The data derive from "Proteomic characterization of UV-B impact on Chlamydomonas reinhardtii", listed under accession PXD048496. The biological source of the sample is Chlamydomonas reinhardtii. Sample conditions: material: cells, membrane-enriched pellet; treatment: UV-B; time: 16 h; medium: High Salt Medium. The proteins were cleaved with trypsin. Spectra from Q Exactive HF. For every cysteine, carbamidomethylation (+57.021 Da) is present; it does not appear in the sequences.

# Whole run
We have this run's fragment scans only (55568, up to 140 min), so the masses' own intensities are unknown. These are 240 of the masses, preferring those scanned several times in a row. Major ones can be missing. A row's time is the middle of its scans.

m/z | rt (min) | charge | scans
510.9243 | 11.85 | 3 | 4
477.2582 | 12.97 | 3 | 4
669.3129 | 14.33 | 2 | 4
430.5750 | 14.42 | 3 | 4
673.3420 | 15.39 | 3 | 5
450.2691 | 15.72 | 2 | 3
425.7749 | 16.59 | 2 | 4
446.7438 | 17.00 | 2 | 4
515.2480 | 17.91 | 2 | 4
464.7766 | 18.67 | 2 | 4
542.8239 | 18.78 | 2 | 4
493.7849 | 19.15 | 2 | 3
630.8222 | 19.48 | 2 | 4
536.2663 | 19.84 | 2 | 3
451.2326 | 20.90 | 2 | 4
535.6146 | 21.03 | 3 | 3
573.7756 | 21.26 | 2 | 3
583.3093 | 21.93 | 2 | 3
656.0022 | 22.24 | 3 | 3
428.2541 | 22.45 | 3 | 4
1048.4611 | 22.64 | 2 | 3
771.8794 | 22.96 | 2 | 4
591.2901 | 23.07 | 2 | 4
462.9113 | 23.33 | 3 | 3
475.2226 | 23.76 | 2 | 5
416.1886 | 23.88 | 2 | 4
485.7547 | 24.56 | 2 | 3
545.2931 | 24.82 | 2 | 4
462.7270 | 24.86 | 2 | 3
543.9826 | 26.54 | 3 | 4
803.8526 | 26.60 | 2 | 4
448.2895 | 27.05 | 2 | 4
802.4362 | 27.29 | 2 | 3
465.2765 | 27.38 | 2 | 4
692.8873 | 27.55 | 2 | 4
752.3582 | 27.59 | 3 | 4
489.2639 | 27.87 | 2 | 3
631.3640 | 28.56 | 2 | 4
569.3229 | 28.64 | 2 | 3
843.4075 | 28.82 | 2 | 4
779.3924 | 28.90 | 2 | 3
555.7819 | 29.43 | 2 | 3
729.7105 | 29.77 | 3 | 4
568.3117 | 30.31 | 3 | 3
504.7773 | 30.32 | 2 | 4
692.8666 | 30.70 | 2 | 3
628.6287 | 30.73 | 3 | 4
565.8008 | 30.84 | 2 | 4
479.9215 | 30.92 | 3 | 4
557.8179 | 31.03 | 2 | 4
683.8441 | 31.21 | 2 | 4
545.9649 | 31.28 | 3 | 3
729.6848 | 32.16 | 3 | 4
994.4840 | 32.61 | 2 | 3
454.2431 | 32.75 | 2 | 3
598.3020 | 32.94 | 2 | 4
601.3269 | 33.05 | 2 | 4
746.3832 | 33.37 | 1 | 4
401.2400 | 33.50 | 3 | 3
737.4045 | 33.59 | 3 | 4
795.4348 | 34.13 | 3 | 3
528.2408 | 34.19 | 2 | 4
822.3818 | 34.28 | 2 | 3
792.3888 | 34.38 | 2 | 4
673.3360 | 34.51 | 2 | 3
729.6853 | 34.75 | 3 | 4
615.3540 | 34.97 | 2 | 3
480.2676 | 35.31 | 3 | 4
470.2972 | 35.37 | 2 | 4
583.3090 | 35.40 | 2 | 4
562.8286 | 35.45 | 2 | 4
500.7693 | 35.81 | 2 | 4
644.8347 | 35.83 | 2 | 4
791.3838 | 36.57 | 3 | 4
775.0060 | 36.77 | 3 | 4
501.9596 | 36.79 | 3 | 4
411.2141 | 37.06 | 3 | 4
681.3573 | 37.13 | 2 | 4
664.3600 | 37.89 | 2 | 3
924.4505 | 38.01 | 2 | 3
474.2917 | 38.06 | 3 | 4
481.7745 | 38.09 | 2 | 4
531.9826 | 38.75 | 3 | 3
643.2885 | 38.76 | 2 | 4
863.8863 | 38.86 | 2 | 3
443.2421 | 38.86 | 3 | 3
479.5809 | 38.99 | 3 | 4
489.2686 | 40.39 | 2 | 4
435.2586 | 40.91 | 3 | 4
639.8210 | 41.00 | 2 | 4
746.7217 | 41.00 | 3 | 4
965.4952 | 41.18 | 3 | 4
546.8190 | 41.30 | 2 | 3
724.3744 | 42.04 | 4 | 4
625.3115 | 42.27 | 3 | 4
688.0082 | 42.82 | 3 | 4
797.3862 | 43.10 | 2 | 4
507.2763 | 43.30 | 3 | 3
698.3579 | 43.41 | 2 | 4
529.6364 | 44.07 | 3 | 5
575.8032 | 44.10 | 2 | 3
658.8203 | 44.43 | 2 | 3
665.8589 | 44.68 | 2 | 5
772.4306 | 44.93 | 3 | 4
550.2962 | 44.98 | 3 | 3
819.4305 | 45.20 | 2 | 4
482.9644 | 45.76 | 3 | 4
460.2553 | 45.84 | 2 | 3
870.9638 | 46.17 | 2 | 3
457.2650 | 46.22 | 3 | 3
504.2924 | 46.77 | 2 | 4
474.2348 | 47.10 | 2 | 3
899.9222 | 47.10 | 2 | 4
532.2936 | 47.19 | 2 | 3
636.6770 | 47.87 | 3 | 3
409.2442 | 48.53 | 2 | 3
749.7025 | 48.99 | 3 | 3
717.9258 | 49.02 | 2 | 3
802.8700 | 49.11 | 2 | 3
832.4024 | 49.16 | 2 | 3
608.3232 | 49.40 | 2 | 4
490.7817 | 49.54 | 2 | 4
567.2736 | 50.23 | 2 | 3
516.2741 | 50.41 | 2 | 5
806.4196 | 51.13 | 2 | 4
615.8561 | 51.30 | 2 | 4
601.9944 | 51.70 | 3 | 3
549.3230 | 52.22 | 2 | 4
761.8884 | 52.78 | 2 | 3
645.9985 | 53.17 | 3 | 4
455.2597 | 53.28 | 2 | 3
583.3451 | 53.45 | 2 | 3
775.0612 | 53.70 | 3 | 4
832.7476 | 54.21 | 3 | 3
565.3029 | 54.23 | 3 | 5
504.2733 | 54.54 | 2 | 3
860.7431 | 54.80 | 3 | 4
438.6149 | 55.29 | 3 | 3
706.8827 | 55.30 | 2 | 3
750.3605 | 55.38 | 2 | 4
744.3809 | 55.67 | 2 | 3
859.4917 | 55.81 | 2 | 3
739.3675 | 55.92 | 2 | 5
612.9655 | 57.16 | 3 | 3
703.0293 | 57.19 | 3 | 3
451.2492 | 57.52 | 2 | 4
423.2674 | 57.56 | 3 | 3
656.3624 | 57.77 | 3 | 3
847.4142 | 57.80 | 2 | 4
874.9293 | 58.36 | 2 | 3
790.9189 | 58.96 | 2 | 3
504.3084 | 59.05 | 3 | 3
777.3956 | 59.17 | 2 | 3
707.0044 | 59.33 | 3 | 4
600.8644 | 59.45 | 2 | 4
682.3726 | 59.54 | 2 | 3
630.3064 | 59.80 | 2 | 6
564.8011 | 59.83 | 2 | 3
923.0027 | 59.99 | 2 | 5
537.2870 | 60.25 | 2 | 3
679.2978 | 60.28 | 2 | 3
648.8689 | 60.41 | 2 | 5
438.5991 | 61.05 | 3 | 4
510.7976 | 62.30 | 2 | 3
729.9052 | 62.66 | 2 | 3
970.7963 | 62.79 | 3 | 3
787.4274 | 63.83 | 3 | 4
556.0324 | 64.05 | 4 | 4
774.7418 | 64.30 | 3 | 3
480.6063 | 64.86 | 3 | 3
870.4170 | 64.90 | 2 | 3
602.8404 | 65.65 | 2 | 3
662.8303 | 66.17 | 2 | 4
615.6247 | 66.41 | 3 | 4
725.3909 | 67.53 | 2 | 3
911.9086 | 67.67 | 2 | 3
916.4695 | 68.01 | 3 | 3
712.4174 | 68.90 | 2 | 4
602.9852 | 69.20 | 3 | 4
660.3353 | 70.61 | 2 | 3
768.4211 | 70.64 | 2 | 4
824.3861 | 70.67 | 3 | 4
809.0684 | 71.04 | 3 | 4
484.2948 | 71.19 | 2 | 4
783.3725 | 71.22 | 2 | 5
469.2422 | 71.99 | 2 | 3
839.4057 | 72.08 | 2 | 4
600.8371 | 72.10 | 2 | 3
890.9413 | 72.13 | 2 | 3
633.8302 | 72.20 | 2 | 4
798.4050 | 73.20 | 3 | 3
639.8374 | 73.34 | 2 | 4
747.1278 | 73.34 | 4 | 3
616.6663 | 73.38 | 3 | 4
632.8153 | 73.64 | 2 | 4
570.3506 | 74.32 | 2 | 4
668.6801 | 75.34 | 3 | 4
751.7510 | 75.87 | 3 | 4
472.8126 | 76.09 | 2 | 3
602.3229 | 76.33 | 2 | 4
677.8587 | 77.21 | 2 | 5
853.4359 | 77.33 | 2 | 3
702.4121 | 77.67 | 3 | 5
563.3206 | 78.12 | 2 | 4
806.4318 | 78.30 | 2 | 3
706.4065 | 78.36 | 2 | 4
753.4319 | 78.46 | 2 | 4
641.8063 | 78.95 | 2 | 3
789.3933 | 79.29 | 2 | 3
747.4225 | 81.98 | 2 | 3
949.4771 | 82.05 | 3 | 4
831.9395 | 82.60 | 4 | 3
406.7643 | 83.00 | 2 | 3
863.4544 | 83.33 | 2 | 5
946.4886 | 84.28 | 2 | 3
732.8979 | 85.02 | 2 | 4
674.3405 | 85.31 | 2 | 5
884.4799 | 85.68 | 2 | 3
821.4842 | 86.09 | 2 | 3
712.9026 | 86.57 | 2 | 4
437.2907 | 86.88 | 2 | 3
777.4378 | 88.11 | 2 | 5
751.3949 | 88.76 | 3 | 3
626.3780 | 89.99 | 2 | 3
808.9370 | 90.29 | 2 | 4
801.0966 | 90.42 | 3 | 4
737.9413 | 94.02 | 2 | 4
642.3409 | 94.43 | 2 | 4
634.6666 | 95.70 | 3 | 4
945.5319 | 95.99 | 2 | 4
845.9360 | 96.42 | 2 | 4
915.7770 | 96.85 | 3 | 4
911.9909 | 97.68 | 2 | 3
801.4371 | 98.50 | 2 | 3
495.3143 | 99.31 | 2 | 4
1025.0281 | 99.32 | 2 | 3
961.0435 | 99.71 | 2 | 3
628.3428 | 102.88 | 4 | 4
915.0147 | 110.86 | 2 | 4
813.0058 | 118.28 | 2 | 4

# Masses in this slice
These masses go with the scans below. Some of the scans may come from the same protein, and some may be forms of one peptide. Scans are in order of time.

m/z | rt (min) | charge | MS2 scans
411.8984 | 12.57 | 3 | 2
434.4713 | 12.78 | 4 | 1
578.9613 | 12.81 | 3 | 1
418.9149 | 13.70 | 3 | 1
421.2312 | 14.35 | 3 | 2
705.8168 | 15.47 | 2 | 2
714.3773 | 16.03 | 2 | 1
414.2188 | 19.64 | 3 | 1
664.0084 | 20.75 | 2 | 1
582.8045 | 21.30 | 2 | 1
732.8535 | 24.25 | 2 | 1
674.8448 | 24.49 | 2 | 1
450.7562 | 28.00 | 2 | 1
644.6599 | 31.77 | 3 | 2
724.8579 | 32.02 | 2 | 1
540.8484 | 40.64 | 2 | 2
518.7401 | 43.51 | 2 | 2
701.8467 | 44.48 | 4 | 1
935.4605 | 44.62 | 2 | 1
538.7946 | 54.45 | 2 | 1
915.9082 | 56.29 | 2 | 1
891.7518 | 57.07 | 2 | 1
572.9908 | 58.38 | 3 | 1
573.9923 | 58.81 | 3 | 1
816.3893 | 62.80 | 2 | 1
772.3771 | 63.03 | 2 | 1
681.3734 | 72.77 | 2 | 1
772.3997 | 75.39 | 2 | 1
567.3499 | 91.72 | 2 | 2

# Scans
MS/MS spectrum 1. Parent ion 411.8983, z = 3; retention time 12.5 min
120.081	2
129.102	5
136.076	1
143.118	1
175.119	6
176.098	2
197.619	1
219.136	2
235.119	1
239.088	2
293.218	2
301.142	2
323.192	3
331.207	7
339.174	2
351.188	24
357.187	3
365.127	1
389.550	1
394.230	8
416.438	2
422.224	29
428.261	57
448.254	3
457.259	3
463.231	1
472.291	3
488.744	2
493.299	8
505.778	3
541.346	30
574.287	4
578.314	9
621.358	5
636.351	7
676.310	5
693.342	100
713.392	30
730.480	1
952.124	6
Candidates, best first: {"RGHAVGDIPGVR": "very strong, 99%"}
From: Uncharacterized protein (CHLRE_12g504200v5, A8IJQ4)
Fragment annotation: 693.342: b7+ | 428.261: y4+ | 541.346: y5+ | 713.392: y7+ | 422.224: b4+ | 351.188: b3+ | 578.314: b6+ | 394.230: a4+ | 331.207: y3+ | 175.119: y1+ | 676.310: b7-NH3+ | 323.192: a3+ | 176.098: b3++

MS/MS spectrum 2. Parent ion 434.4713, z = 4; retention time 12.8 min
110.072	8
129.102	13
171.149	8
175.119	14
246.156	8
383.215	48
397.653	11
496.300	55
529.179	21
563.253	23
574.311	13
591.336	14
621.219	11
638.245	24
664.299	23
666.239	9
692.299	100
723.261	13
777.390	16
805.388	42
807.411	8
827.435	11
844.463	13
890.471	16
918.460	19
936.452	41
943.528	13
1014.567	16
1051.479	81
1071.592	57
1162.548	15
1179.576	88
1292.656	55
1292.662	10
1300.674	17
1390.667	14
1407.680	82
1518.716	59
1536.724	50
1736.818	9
Candidates, best first: {"VVEDLKDESEPYRR": "very strong, 99%"}
From: Uncharacterized protein (CHLRE_12g494100v5, A0A2K3D1T9)
Fragment annotation: 1179.576: y9+ | 1407.680: y11+ | 1051.479: y8+ | 1518.716: y12-H2O+ | 1536.724: y12+ | 936.452: y7+ | 1162.548: y9-NH3+ | 175.119: y1+ | 591.336: y4+ | 1390.667: y11-NH3+ | 574.311: y4-NH3+ | 1292.662: y10+ | 807.411: y6+ | 171.149: a2+
Probably mixed in: YRENELLHAR, charge 3, m/z 434.23; its peaks: 246.156: y2+ | 383.215: y3+ | 496.300: y4+ | 563.253: b4+ | 692.299: b5+ | 805.388: b6+

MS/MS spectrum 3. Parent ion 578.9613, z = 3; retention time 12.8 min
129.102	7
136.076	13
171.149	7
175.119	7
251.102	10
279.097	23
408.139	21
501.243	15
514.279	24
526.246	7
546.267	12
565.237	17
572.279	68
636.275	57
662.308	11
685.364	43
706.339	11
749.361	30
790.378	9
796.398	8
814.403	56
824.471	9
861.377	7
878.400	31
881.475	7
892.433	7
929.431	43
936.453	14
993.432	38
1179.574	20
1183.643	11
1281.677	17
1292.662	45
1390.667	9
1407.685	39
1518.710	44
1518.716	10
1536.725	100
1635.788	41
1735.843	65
The same neutral mass as scan 2, in a different charge state and at about the same time. The peaks in common include that scan's y1+, y7+, y9+, y10+, y11+ and y12+.
Candidates, best first: {"VVEDLKDESEPYRR": "very strong, 99%"}
From: Uncharacterized protein (CHLRE_12g494100v5, A0A2K3D1T9)
Fragment annotation: 1536.725: y12+ | 1292.662: y10+ | 1635.788: y13+ | 1407.685: y11+ | 1179.574: y9+ | 936.453: y7+ | 136.076: imm(Y) | 546.267: internal EPYR | 1518.716: y12-H2O+ | 790.378: y6-NH3+ | 1390.667: y11-NH3+ | 171.149: a2+ | 526.246: y8++ | 175.119: y1+
Probably mixed in: YDEIANEM[Oxidation]R, charge 2, m/z 578.75; its peaks: 279.097: b2+ | 408.139: b3+ | 565.237: y4+ | 636.275: y5+ | 749.361: y6+ | 878.400: y7+ | 993.432: y8+

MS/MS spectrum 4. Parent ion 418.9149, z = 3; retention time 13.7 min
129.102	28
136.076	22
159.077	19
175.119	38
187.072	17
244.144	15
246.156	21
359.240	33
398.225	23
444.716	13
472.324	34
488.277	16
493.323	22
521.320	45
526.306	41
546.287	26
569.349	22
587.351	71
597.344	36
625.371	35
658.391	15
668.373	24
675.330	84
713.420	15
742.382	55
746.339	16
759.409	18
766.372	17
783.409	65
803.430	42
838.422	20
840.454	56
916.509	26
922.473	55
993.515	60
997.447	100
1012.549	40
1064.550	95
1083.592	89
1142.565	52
Candidates, best first: {"IRQQAADLIAR": "very strong, 99%"}
From: Uncharacterized protein (CHLRE_12g494100v5, A0A2K3D1T9)
Fragment annotation: 587.351: y5+ | 783.409: b7+ | 840.454: y8-NH3+ | 526.306: b4+ | 175.119: y1+ | 597.344: b5+ | 472.324: y4+ | 359.240: y3+ | 569.349: a5+ | 246.156: y2+ | 658.391: y6+

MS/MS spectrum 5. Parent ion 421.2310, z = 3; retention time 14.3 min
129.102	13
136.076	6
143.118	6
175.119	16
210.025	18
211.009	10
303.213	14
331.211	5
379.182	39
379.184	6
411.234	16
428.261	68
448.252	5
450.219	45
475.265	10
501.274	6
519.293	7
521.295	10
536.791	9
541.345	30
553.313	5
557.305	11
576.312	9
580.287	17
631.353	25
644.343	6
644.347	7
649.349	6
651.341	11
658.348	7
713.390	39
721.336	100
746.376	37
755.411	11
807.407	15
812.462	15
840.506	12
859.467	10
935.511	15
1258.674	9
Relative to scan 1, the neutral mass is about 28.00 Da heavier. The peaks in common include scan 1's y1+, y3+, y4+, y5+ and y7+. Shifted by that mass: scan 1's b3+ to 379.184, b4+ to 450.219, b7+ to 721.336.
Candidates, best first: {"[Formyl]-RGHAVGDIPGVR": "strong, 85%"}
From: Uncharacterized protein (CHLRE_12g504200v5, A8IJQ4)
Fragment annotation: 721.336: b7+ | 428.261: y4+ | 450.219: b4+ | 713.390: y7+ | 541.345: y5+ | 175.119: y1+ | 411.234: y4-NH3+ | 812.462: y8+ | 379.184: b3+ | 331.211: y3+

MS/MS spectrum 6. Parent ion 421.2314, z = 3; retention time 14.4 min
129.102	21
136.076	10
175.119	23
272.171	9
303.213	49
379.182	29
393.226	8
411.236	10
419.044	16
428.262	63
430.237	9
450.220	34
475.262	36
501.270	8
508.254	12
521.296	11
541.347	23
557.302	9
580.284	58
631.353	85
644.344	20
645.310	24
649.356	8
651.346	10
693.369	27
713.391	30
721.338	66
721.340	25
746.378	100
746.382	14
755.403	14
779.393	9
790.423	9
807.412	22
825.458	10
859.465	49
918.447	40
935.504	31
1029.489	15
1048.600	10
The same precursor as scan 5 and at about the same time. Shared peaks include that scan's b3+, b4+, b7+, y1+, y4+, y5+ and y7+.
Candidates, best first: {"[Formyl]-RGHAVGDIPGVR": "moderate, 65%"}
From: Uncharacterized protein (CHLRE_12g504200v5, A8IJQ4), if the peptide is right
Fragment annotation: 721.338: b7+ | 428.262: y4+ | 450.220: b4+ | 713.391: y7+ | 379.182: b3+ | 175.119: y1+ | 541.347: y5+ | 411.236: y4-NH3+

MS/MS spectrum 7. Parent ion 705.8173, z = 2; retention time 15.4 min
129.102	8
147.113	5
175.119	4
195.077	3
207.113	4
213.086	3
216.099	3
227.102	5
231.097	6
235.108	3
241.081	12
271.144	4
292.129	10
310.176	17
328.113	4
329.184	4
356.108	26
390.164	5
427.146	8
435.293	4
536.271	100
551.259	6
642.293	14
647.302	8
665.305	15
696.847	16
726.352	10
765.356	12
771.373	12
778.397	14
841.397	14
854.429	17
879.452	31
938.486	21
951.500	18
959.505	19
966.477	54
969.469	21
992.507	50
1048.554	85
Candidates, best first: {"EEDASTLEPEYK": "very strong, 99%"}
From: CR008 protein (CHLRE_03g169900v5, Q84X79)
Fragment annotation: 536.271: y4+ | 966.477: y8+ | 879.452: y7+ | 356.108: b3-H2O+ | 310.176: y2+ | 778.397: y6+ | 241.081: b2-H2O+ | 427.146: b4-H2O+ | 129.102: y1-H2O+ | 647.302: y5-H2O+ | 231.097: a2+ | 390.164: internal PEY | 227.102: internal EP | 147.113: y1+

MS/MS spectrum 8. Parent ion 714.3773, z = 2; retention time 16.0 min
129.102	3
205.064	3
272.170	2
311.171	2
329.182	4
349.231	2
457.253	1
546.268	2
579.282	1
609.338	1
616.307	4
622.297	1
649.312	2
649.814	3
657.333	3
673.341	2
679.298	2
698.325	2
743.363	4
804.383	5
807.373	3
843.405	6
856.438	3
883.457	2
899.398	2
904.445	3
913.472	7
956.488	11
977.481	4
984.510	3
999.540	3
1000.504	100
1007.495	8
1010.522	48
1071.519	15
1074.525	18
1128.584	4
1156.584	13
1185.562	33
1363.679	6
Candidates, best first: {"TAVGVPVSTSAGEPR": "strong, 90%"}
From: ERD4-related membrane protein (CHLRE_08g360600v5, A0A2K3DGI6)
Fragment annotation: 1000.504: y10+ | 1156.584: b13+ | 804.383: y8+ | 329.182: b4+ | 1128.584: a13+ | 616.307: y6+ | 272.170: y2+ | 311.171: b4-H2O+
Probably mixed in: LKNDIQPWQER, charge 2, m/z 713.88; its peaks: 843.405: y6+ | 956.488: y7+ | 1071.519: y8+ | 1185.562: y9+

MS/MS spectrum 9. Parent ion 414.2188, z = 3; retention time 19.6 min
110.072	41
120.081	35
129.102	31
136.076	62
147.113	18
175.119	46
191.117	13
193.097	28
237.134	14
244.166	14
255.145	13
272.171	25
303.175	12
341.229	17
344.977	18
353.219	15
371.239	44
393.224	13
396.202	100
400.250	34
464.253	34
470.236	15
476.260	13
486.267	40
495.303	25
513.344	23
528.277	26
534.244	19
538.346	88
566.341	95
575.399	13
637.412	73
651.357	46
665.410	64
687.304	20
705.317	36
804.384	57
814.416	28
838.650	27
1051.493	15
Candidates, best first: {"HVGVTNFDVPR": "very strong, 99%"}
From: NADP-dependent oxidoreductase domain-containing protein (CHLRE_16g684750v5, A0A2K3CUT8)
Fragment annotation: 175.119: y1+ | 371.239: y3+ | 110.072: imm(H) | 486.267: y4+ | 120.081: imm(F) | 272.171: y2+ | 237.134: b2+ | 476.260: b5-H2O+ | 255.145: y2-NH3+ | 393.224: b4+
Probably mixed in: ALRPGAVILM[Oxidation]GK, charge 3, m/z 414.59; its peaks: 147.113: y1+ | 341.229: b3+ | 464.253: y4+ | 495.303: b5+ | 566.341: b6+ | 665.410: b7+

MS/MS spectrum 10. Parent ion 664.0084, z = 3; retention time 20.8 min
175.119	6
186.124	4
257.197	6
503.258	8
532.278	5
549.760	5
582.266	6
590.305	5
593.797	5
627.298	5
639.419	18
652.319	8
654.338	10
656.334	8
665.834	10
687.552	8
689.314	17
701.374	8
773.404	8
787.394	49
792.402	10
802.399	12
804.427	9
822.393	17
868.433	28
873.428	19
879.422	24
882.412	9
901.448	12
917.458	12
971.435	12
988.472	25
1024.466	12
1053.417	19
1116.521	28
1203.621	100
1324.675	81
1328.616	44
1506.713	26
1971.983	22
Candidates, best first: {"VRIDSTDNRETLFGGGPR": "strong, 90%"}
From: CR008 protein (CHLRE_03g169900v5, Q84X79)
Fragment annotation: 1203.621: y11+ | 787.394: b7+ | 1506.713: y14+ | 901.448: b8+ | 804.427: y8+ | 175.119: y1+ | 590.305: y6+ | 593.797: b10++

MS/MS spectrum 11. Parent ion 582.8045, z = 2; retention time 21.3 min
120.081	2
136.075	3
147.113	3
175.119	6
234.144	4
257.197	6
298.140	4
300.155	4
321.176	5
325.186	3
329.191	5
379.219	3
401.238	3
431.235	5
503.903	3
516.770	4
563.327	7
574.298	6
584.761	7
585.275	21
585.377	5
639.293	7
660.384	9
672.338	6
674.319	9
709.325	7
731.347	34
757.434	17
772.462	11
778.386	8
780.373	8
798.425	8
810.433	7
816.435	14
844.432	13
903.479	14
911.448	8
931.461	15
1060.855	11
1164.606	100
Candidates, best first: {"[Formyl]-VRDFQGISSK": "weak, 60%"}
From: Large ribosomal subunit protein uL5c (rpl5, Q8HTL1), if the peptide is right
Fragment annotation: 1164.606: prec+ | 731.347: b6+ | 931.461: b8+ | 816.435: a7+ | 844.432: b7+ | 674.319: b5+ | 321.176: y3+ | 234.144: y2+ | 147.113: y1+ | 120.081: imm(F)

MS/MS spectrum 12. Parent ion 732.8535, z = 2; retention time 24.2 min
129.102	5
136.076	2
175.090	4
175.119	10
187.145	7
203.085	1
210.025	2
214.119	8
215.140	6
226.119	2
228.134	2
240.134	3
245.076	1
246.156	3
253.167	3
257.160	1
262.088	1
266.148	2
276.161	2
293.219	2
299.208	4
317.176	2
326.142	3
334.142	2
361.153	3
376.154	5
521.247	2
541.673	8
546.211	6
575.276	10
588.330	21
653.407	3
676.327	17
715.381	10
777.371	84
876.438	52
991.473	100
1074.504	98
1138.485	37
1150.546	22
Candidates, best first: {"GGVIM[Oxidation]DVTTAEEAR": "very strong, 99%"}
From: pyridoxal 5'-phosphate synthase (glutamine hydrolyzing) (CHLRE_15g643550v5, A0A2K3CWZ6)
Fragment annotation: 991.473: y9+ | 1074.504: y10-CH4SO+ | 777.371: y7+ | 876.438: y8+ | 1138.485: y10+ | 676.327: y6+ | 575.276: y5+ | 175.119: y1+ | 214.119: b3+ | 376.154: internal IM[Oxidation]D | 246.156: y2+

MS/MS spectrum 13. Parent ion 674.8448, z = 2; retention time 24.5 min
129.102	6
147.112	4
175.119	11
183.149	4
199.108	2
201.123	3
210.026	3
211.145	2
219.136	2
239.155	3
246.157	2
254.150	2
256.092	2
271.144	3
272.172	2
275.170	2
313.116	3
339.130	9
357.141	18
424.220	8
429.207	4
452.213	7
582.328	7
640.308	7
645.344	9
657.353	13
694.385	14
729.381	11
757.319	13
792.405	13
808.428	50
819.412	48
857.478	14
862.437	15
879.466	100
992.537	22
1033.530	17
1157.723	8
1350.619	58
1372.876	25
Candidates, best first: {"[Gln->pyro-Glu]-QSGTLANDLYRK": "very strong, 99%"}
From: Uncharacterized protein (CHLRE_03g178400v5, A0A2K3DXJ8)
Fragment annotation: 879.466: y7+ | 808.428: y6+ | 357.141: b4+ | 862.437: y7-NH3+ | 694.385: y5+ | 339.130: b4-H2O+ | 452.213: b5-H2O+ | 129.102: y1-H2O+ | 147.112: y1+ | 256.092: b3+

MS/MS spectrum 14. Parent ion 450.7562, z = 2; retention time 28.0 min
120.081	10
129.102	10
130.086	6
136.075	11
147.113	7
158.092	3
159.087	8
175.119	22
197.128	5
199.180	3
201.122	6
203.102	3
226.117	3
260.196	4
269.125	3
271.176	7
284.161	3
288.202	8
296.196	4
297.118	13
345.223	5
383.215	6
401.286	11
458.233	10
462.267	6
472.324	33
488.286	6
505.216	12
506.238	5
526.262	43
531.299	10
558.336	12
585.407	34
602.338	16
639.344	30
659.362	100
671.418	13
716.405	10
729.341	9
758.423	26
Candidates, best first: {"AAVGAWGLR": "very strong, 99%"}
From: Uncharacterized protein (CHLRE_12g495500v5, A0A2K3D205)
Fragment annotation: 659.362: y6+ | 758.423: y7+ | 175.119: y1+ | 602.338: y5+ | 531.299: y4+ | 288.202: y2+ | 271.176: y2-NH3+ | 345.223: y3+ | 158.092: y1-NH3+

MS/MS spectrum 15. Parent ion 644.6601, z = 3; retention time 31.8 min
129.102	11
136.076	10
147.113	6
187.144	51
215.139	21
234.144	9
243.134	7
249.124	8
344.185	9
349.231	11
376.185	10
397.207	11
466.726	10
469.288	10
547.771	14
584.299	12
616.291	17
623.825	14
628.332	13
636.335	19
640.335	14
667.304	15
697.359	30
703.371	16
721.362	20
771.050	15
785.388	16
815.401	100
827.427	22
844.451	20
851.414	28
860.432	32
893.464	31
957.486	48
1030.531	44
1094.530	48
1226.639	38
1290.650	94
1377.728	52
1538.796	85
Candidates, best first: {"TLEFPIHHSNVM[Oxidation]LYSK": "very strong, 99%"}
From: KOW domain-containing protein (CHLRE_16g652550v5, A8J9D9)
Fragment annotation: 1377.728: y12-CH4SO+ | 187.144: a2+ | 1094.530: y9+ | 957.486: y8+ | 1030.531: y9-CH4SO+ | 215.139: b2+ | 721.362: y12++ | 616.291: y10++ | 547.771: y9++ | 584.299: y10-CH4SO++ | 397.207: y3+ | 129.102: y1-H2O+ | 136.076: imm(Y) | 234.144: y2+ | 344.185: b3+ | 147.113: y1+

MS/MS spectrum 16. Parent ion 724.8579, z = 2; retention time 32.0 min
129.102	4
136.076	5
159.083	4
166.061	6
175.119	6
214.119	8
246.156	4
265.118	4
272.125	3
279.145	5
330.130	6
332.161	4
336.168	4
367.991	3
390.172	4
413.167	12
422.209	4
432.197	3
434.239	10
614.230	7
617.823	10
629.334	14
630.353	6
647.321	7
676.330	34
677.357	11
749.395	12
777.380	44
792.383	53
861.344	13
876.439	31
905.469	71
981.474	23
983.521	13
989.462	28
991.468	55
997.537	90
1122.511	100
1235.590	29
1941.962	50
Compared with scan 12, the neutral mass is about 15.99 Da lighter. Recurring here: that scan's b3+, y1+, y2+, y6+, y7+, y8+ and y9+. Shifted by that mass: scan 12's y10+ to 1122.511.
Candidates, best first: {"GGVIMDVTTAEEAR": "very strong, 99%"}
From: pyridoxal 5'-phosphate synthase (glutamine hydrolyzing) (CHLRE_15g643550v5, A0A2K3CWZ6)
Fragment annotation: 1122.511: y10+ | 991.468: y9+ | 777.380: y7+ | 676.330: y6+ | 876.439: y8+ | 1235.590: y11+ | 214.119: b3+ | 330.130: internal AEE | 175.119: y1+ | 246.156: y2+

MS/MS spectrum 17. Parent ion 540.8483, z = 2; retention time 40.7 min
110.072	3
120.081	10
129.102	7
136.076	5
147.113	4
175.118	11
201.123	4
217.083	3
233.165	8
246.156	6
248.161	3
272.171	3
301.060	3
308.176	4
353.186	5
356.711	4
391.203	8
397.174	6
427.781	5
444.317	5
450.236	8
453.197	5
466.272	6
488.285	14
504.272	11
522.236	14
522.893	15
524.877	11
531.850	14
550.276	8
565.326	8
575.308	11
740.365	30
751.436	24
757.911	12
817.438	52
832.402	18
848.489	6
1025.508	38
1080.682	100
Candidates, best first: unknown

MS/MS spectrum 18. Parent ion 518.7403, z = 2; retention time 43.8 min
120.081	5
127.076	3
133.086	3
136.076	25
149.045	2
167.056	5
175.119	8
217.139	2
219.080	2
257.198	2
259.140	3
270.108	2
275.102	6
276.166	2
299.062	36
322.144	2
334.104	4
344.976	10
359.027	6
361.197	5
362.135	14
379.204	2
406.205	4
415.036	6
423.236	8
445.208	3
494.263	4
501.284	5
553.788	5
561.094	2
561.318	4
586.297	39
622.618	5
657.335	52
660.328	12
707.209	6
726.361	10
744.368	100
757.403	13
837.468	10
Candidates, best first: {"[Acetyl]-SYSAYFTR": "very strong, 99%"}
From: Uncharacterized protein (CHLRE_12g499800v5, A0A2K3D3A4)
Fragment annotation: 744.368: y6+ | 657.335: y5+ | 586.297: y4+ | 136.076: imm(Y) | 362.135: b3-H2O+ | 726.361: y6-H2O+ | 175.119: y1+ | 423.236: y3+ | 275.102: b2-H2O+ | 120.081: imm(F) | 406.205: y3-NH3+ | 259.140: y2-NH3+ | 445.208: y7-H2O++ | 276.166: y2+

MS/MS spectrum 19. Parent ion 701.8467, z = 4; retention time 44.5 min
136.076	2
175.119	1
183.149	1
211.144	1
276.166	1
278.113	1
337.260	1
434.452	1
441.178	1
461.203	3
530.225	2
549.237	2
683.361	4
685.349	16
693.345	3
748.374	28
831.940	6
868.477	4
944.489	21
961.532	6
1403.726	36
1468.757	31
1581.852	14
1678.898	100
Candidates, best first: {"EVTM[Oxidation]AEYNATPLVYLQSPDRHPTR": "strong, 90%"}
From: Uncharacterized protein (CHLRE_12g499800v5, A0A2K3D3A4)
Fragment annotation: 1678.898: y14+ | 1468.757: y12+ | 685.349: y11++ | 1581.852: y13+ | 530.225: b5-H2O+ | 136.076: imm(Y) | 276.166: y2+ | 211.144: internal PL | 183.149: internal PL-CO | 278.113: internal YN | 175.119: y1+

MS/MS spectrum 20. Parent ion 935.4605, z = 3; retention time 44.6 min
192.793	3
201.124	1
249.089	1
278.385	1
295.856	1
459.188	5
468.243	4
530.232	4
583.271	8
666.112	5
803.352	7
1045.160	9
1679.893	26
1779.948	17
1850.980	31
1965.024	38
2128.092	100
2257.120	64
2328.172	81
Candidates, best first: {"EVTM[Oxidation]AEYNATPLVYLQSPDRHPTR": "strong, 90%"}
From: Uncharacterized protein (CHLRE_12g499800v5, A0A2K3D3A4)
Fragment annotation: 2128.092: y18+ | 2328.172: y20+ | 2257.120: y19+ | 1965.024: y17+ | 1850.980: y16+ | 1779.948: y15+ | 459.188: b4-H2O+ | 530.232: b5-H2O+ | 201.124: a2+ | 249.089: internal TM[Oxidation]

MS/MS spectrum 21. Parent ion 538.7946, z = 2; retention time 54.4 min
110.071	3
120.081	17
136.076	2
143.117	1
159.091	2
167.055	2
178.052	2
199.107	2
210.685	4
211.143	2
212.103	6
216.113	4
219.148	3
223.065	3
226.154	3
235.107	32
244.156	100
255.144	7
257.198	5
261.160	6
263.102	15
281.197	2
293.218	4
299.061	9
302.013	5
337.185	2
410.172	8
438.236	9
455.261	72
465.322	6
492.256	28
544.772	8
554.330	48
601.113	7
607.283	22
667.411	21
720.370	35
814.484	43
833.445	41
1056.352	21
Candidates, best first: {"DFFIVPNPK": "very strong, 99%"}
From: Uncharacterized protein (CHLRE_12g490500v5, A8ILP2)
Fragment annotation: 455.261: y4+ | 554.330: y5+ | 814.484: y7+ | 235.107: a2+ | 667.411: y6+ | 120.081: imm(F) | 263.102: b2+ | 438.236: y4-NH3+ | 410.172: b3+ | 212.103: internal PN | 261.160: internal FI | 226.154: y2-H2O+

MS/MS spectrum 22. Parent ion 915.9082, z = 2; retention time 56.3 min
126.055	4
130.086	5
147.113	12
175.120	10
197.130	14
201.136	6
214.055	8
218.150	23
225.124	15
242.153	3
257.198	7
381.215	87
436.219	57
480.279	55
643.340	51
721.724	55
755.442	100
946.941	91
Candidates, best first: {"[Gln->pyro-Glu]-QLQTM[Oxidation]DDDELYVYAK": "strong, 90%"}
From: pyridoxal 5'-phosphate synthase (glutamine hydrolyzing) (CHLRE_15g643550v5, A0A2K3CWZ6)
Fragment annotation: 381.215: y3+ | 436.219: b4-H2O+ | 480.279: y4+ | 643.340: y5+ | 218.150: y2+ | 225.124: b2+ | 197.130: a2+ | 147.113: y1+ | 130.086: y1-NH3+

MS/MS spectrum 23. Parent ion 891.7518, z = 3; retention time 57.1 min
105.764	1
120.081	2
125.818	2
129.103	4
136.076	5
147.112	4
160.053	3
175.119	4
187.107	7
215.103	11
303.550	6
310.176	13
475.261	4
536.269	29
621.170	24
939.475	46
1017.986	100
Candidates, best first: {"DVEFFSGPAGVREEDASTLEPEYK isolated at M+1": "weak, 60%"}
From: CR008 protein (CHLRE_03g169900v5, Q84X79), if the peptide is right
Fragment annotation: 1017.986: y19++ | 536.269: y4+ | 310.176: y2+ | 215.103: b2+ | 187.107: a2+ | 136.076: imm(Y) | 147.112: y1+ | 129.103: y1-H2O+ | 120.081: imm(F)

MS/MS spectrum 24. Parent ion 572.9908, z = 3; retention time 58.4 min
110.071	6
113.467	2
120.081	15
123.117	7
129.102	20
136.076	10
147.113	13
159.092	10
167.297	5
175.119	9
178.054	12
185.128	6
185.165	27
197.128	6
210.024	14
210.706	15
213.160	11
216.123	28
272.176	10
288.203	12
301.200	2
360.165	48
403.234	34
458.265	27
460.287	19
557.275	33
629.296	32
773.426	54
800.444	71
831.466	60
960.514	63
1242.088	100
Candidates, best first: {"IVESSLKELAMIAGQK": "strong, 85%"}
From: Large ribosomal subunit protein uL5c (rpl5, Q8HTL1)
Fragment annotation: 960.514: y9+ | 831.466: y8+ | 403.234: y4+ | 185.165: a2+ | 129.102: y1-H2O+ | 147.113: y1+ | 213.160: b2+

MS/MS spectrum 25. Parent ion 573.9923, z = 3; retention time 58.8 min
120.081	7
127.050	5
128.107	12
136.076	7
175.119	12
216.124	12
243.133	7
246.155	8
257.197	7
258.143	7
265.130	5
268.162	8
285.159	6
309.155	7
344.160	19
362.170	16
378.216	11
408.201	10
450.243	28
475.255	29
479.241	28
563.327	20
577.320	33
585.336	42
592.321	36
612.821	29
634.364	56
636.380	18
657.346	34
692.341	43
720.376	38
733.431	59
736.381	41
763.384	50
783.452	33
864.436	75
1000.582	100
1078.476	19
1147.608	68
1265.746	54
Candidates, best first: {"AAHGAALQPGLVALGAFR": "very strong, 99%"}
From: ER membrane protein complex subunit 1 (CHLRE_01g042550v5, A0A2K3E7I4)
Fragment annotation: 1000.582: y10+ | 733.431: y7+ | 634.364: y6+ | 720.376: b8+ | 592.321: b7+ | 450.243: y4+ | 479.241: b6+ | 563.327: y5+ | 175.119: y1+ | 408.201: b5+ | 268.162: internal PGL | 120.081: imm(F)

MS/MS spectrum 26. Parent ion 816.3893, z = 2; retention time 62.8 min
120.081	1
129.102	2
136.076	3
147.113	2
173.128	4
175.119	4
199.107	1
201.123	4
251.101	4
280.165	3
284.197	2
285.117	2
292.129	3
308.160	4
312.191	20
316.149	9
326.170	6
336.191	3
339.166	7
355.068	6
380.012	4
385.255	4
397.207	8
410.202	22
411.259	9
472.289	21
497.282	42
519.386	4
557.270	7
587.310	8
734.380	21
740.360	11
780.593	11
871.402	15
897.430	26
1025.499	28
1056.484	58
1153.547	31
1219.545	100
Candidates, best first: {"SLDYQQYFDSPLR": "very strong, 99%"}
From: CR008 protein (CHLRE_03g169900v5, Q84X79)
Fragment annotation: 1153.547: y9+ | 1025.499: y8+ | 897.430: y7+ | 734.380: y6+ | 472.289: y4+ | 316.149: b3+ | 587.310: y5+ | 201.123: b2+ | 385.255: y3+ | 173.128: a2+ | 175.119: y1+ | 136.076: imm(Y) | 120.081: imm(F)

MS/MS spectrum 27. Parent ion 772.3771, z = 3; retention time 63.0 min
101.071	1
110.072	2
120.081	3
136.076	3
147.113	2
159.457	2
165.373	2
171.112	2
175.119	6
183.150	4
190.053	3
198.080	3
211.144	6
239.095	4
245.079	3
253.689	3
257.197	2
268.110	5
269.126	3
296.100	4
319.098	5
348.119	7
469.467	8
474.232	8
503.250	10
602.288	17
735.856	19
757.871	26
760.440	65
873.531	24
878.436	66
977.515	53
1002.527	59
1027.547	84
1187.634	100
Candidates, best first: {"EVTM[Oxidation]AEYNATPLVYLQSPDR isolated at M+2": "strong, 90%"}
From: Uncharacterized protein (CHLRE_12g499800v5, A0A2K3D3A4)
Fragment annotation: 1187.634: y10+ | 878.436: y7+ | 977.515: y8+ | 602.288: y5+ | 474.232: y4+ | 348.119: internal M[Oxidation]AE | 175.119: y1+ | 211.144: internal PL | 183.150: internal PL-CO | 136.076: imm(Y) | 101.071: imm(Q)

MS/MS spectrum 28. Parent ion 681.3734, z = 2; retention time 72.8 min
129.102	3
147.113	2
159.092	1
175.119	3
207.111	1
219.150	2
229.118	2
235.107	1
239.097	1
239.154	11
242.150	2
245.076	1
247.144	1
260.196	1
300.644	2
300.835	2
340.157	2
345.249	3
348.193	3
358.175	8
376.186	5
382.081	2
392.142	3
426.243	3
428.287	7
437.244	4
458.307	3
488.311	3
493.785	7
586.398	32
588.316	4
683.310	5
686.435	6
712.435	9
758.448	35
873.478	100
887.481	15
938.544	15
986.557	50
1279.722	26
Candidates, best first: no peptide assigned

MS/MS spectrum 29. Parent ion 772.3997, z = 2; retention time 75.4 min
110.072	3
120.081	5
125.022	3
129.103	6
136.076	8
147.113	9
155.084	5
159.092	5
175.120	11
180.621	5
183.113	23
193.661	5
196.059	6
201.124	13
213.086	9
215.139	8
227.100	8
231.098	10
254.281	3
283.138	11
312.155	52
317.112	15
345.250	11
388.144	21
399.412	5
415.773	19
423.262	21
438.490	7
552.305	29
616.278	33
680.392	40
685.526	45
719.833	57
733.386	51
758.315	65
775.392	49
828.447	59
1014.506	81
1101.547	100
Candidates, best first: {"VTELSADLYEYLK": "very strong, 99%"}
From: CR008 protein (CHLRE_03g169900v5, Q84X79)
Fragment annotation: 1101.547: y9+ | 1014.506: y8+ | 828.447: y6+ | 312.155: b3-H2O+ | 552.305: y4+ | 183.113: b2-H2O+ | 423.262: y3+ | 201.124: b2+ | 231.098: internal TE | 213.086: internal TE-H2O | 147.113: y1+ | 136.076: imm(Y) | 129.103: y1-H2O+

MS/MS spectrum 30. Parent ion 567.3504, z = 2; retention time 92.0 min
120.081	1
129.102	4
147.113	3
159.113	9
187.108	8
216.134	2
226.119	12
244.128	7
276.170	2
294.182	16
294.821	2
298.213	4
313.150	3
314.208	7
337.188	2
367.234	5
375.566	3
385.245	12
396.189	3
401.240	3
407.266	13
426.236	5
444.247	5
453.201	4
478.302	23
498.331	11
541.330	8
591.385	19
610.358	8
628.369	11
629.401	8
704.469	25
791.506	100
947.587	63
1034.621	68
Candidates, best first: {"VSGVSLLALFK": "very strong, 99%"}
From: Uncharacterized protein (CHLRE_12g504200v5, A8IJQ4)
Fragment annotation: 791.506: y7+ | 1034.621: y10+ | 947.587: y9+ | 704.469: y6+ | 478.302: y4+ | 591.385: y5+ | 294.182: y2+ | 407.266: y3+ | 226.119: b3-H2O+ | 385.245: internal SLLA | 159.113: a2+ | 187.108: b2+ | 314.208: internal SLL | 244.128: b3+ | 129.102: y1-H2O+ | 298.213: internal LLA | 147.113: y1+ | 276.170: y2-H2O+ | 216.134: a3+ | 120.081: imm(F)

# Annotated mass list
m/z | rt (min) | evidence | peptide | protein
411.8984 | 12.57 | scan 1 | RGHAVGDIPGVR | Uncharacterized protein (A8IJQ4)
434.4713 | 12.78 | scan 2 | VVEDLKDESEPYRR | Uncharacterized protein (A0A2K3D1T9)
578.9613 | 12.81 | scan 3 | VVEDLKDESEPYRR | Uncharacterized protein (A0A2K3D1T9)
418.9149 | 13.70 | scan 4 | IRQQAADLIAR | Uncharacterized protein (A0A2K3D1T9)
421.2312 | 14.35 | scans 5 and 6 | [Formyl]-RGHAVGDIPGVR | Uncharacterized protein (A8IJQ4)
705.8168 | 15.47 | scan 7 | EEDASTLEPEYK | CR008 protein (Q84X79)
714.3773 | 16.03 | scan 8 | TAVGVPVSTSAGEPR | ERD4-related membrane protein (A0A2K3DGI6)
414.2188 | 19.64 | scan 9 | HVGVTNFDVPR | NADP-dependent oxidoreductase domain-containing protein (A0A2K3CUT8)
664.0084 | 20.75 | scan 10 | VRIDSTDNRETLFGGGPR | CR008 protein (Q84X79)
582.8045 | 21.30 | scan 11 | [Formyl]-VRDFQGISSK (uncertain) | rpl5, if the peptide is right
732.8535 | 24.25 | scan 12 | GGVIM[Oxidation]DVTTAEEAR | pyridoxal 5'-phosphate synthase (glutamine hydrolyzing) (A0A2K3CWZ6)
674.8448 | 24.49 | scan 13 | [Gln->pyro-Glu]-QSGTLANDLYRK | Uncharacterized protein (A0A2K3DXJ8)
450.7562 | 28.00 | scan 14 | AAVGAWGLR | Uncharacterized protein (A0A2K3D205)
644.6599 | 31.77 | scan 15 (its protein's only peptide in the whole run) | TLEFPIHHSNVM[Oxidation]LYSK | KOW domain-containing protein (A8J9D9) (rests on one peptide)
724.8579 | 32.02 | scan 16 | GGVIMDVTTAEEAR | pyridoxal 5'-phosphate synthase (glutamine hydrolyzing) (A0A2K3CWZ6)
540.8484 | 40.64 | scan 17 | no label | -
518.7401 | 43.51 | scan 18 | [Acetyl]-SYSAYFTR | Uncharacterized protein (A0A2K3D3A4)
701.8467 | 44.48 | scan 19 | EVTM[Oxidation]AEYNATPLVYLQSPDRHPTR | Uncharacterized protein (A0A2K3D3A4)
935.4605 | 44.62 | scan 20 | EVTM[Oxidation]AEYNATPLVYLQSPDRHPTR | Uncharacterized protein (A0A2K3D3A4)
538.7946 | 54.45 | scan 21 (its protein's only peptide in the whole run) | DFFIVPNPK | Uncharacterized protein (A8ILP2) (rests on one peptide)
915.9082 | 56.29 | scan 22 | [Gln->pyro-Glu]-QLQTM[Oxidation]DDDELYVYAK | pyridoxal 5'-phosphate synthase (glutamine hydrolyzing) (A0A2K3CWZ6)
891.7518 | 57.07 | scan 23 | DVEFFSGPAGVREEDASTLEPEYK isolated at M+1 (uncertain) | CR008 protein (Q84X79), if the peptide is right
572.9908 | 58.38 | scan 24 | IVESSLKELAMIAGQK | rpl5
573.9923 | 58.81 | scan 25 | AAHGAALQPGLVALGAFR | ER membrane protein complex subunit 1 (A0A2K3E7I4)
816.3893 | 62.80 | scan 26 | SLDYQQYFDSPLR | CR008 protein (Q84X79)
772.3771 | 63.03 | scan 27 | EVTM[Oxidation]AEYNATPLVYLQSPDR isolated at M+2 | Uncharacterized protein (A0A2K3D3A4)
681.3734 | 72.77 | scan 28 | no label | -
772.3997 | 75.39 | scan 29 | VTELSADLYEYLK | CR008 protein (Q84X79)
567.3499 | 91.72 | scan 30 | VSGVSLLALFK | Uncharacterized protein (A8IJQ4)

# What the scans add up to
- Scans 1, 5 and 30: 2 peptides of Uncharacterized protein (CHLRE_12g504200v5, A8IJQ4). These scans cover residues 107-118 and 124-134 of its 142 residues. Scan 6 may belong here too.
- Scans 2, 3 and 4: 2 peptides of Uncharacterized protein (CHLRE_12g494100v5, A0A2K3D1T9). These scans cover residues 854-867 and 949-959 of its 1321 residues.
- Scans 7, 10, 26 and 29: 4 peptides of CR008 protein (CHLRE_03g169900v5, Q84X79). These scans cover residues 78-95, 115-126 and 225-250 of its 300 residues. Scan 23 may belong here too.
- Scans 12, 16 and 22: 2 peptides of pyridoxal 5'-phosphate synthase (glutamine hydrolyzing) (CHLRE_15g643550v5, A0A2K3CWZ6). These scans cover residues 22-35 and 176-190 of its 296 residues.
- Scans 18, 19, 20 and 27: 3 peptides of Uncharacterized protein (CHLRE_12g499800v5, A0A2K3D3A4). These scans cover residues 2-9 and 41-64 of its 95 residues.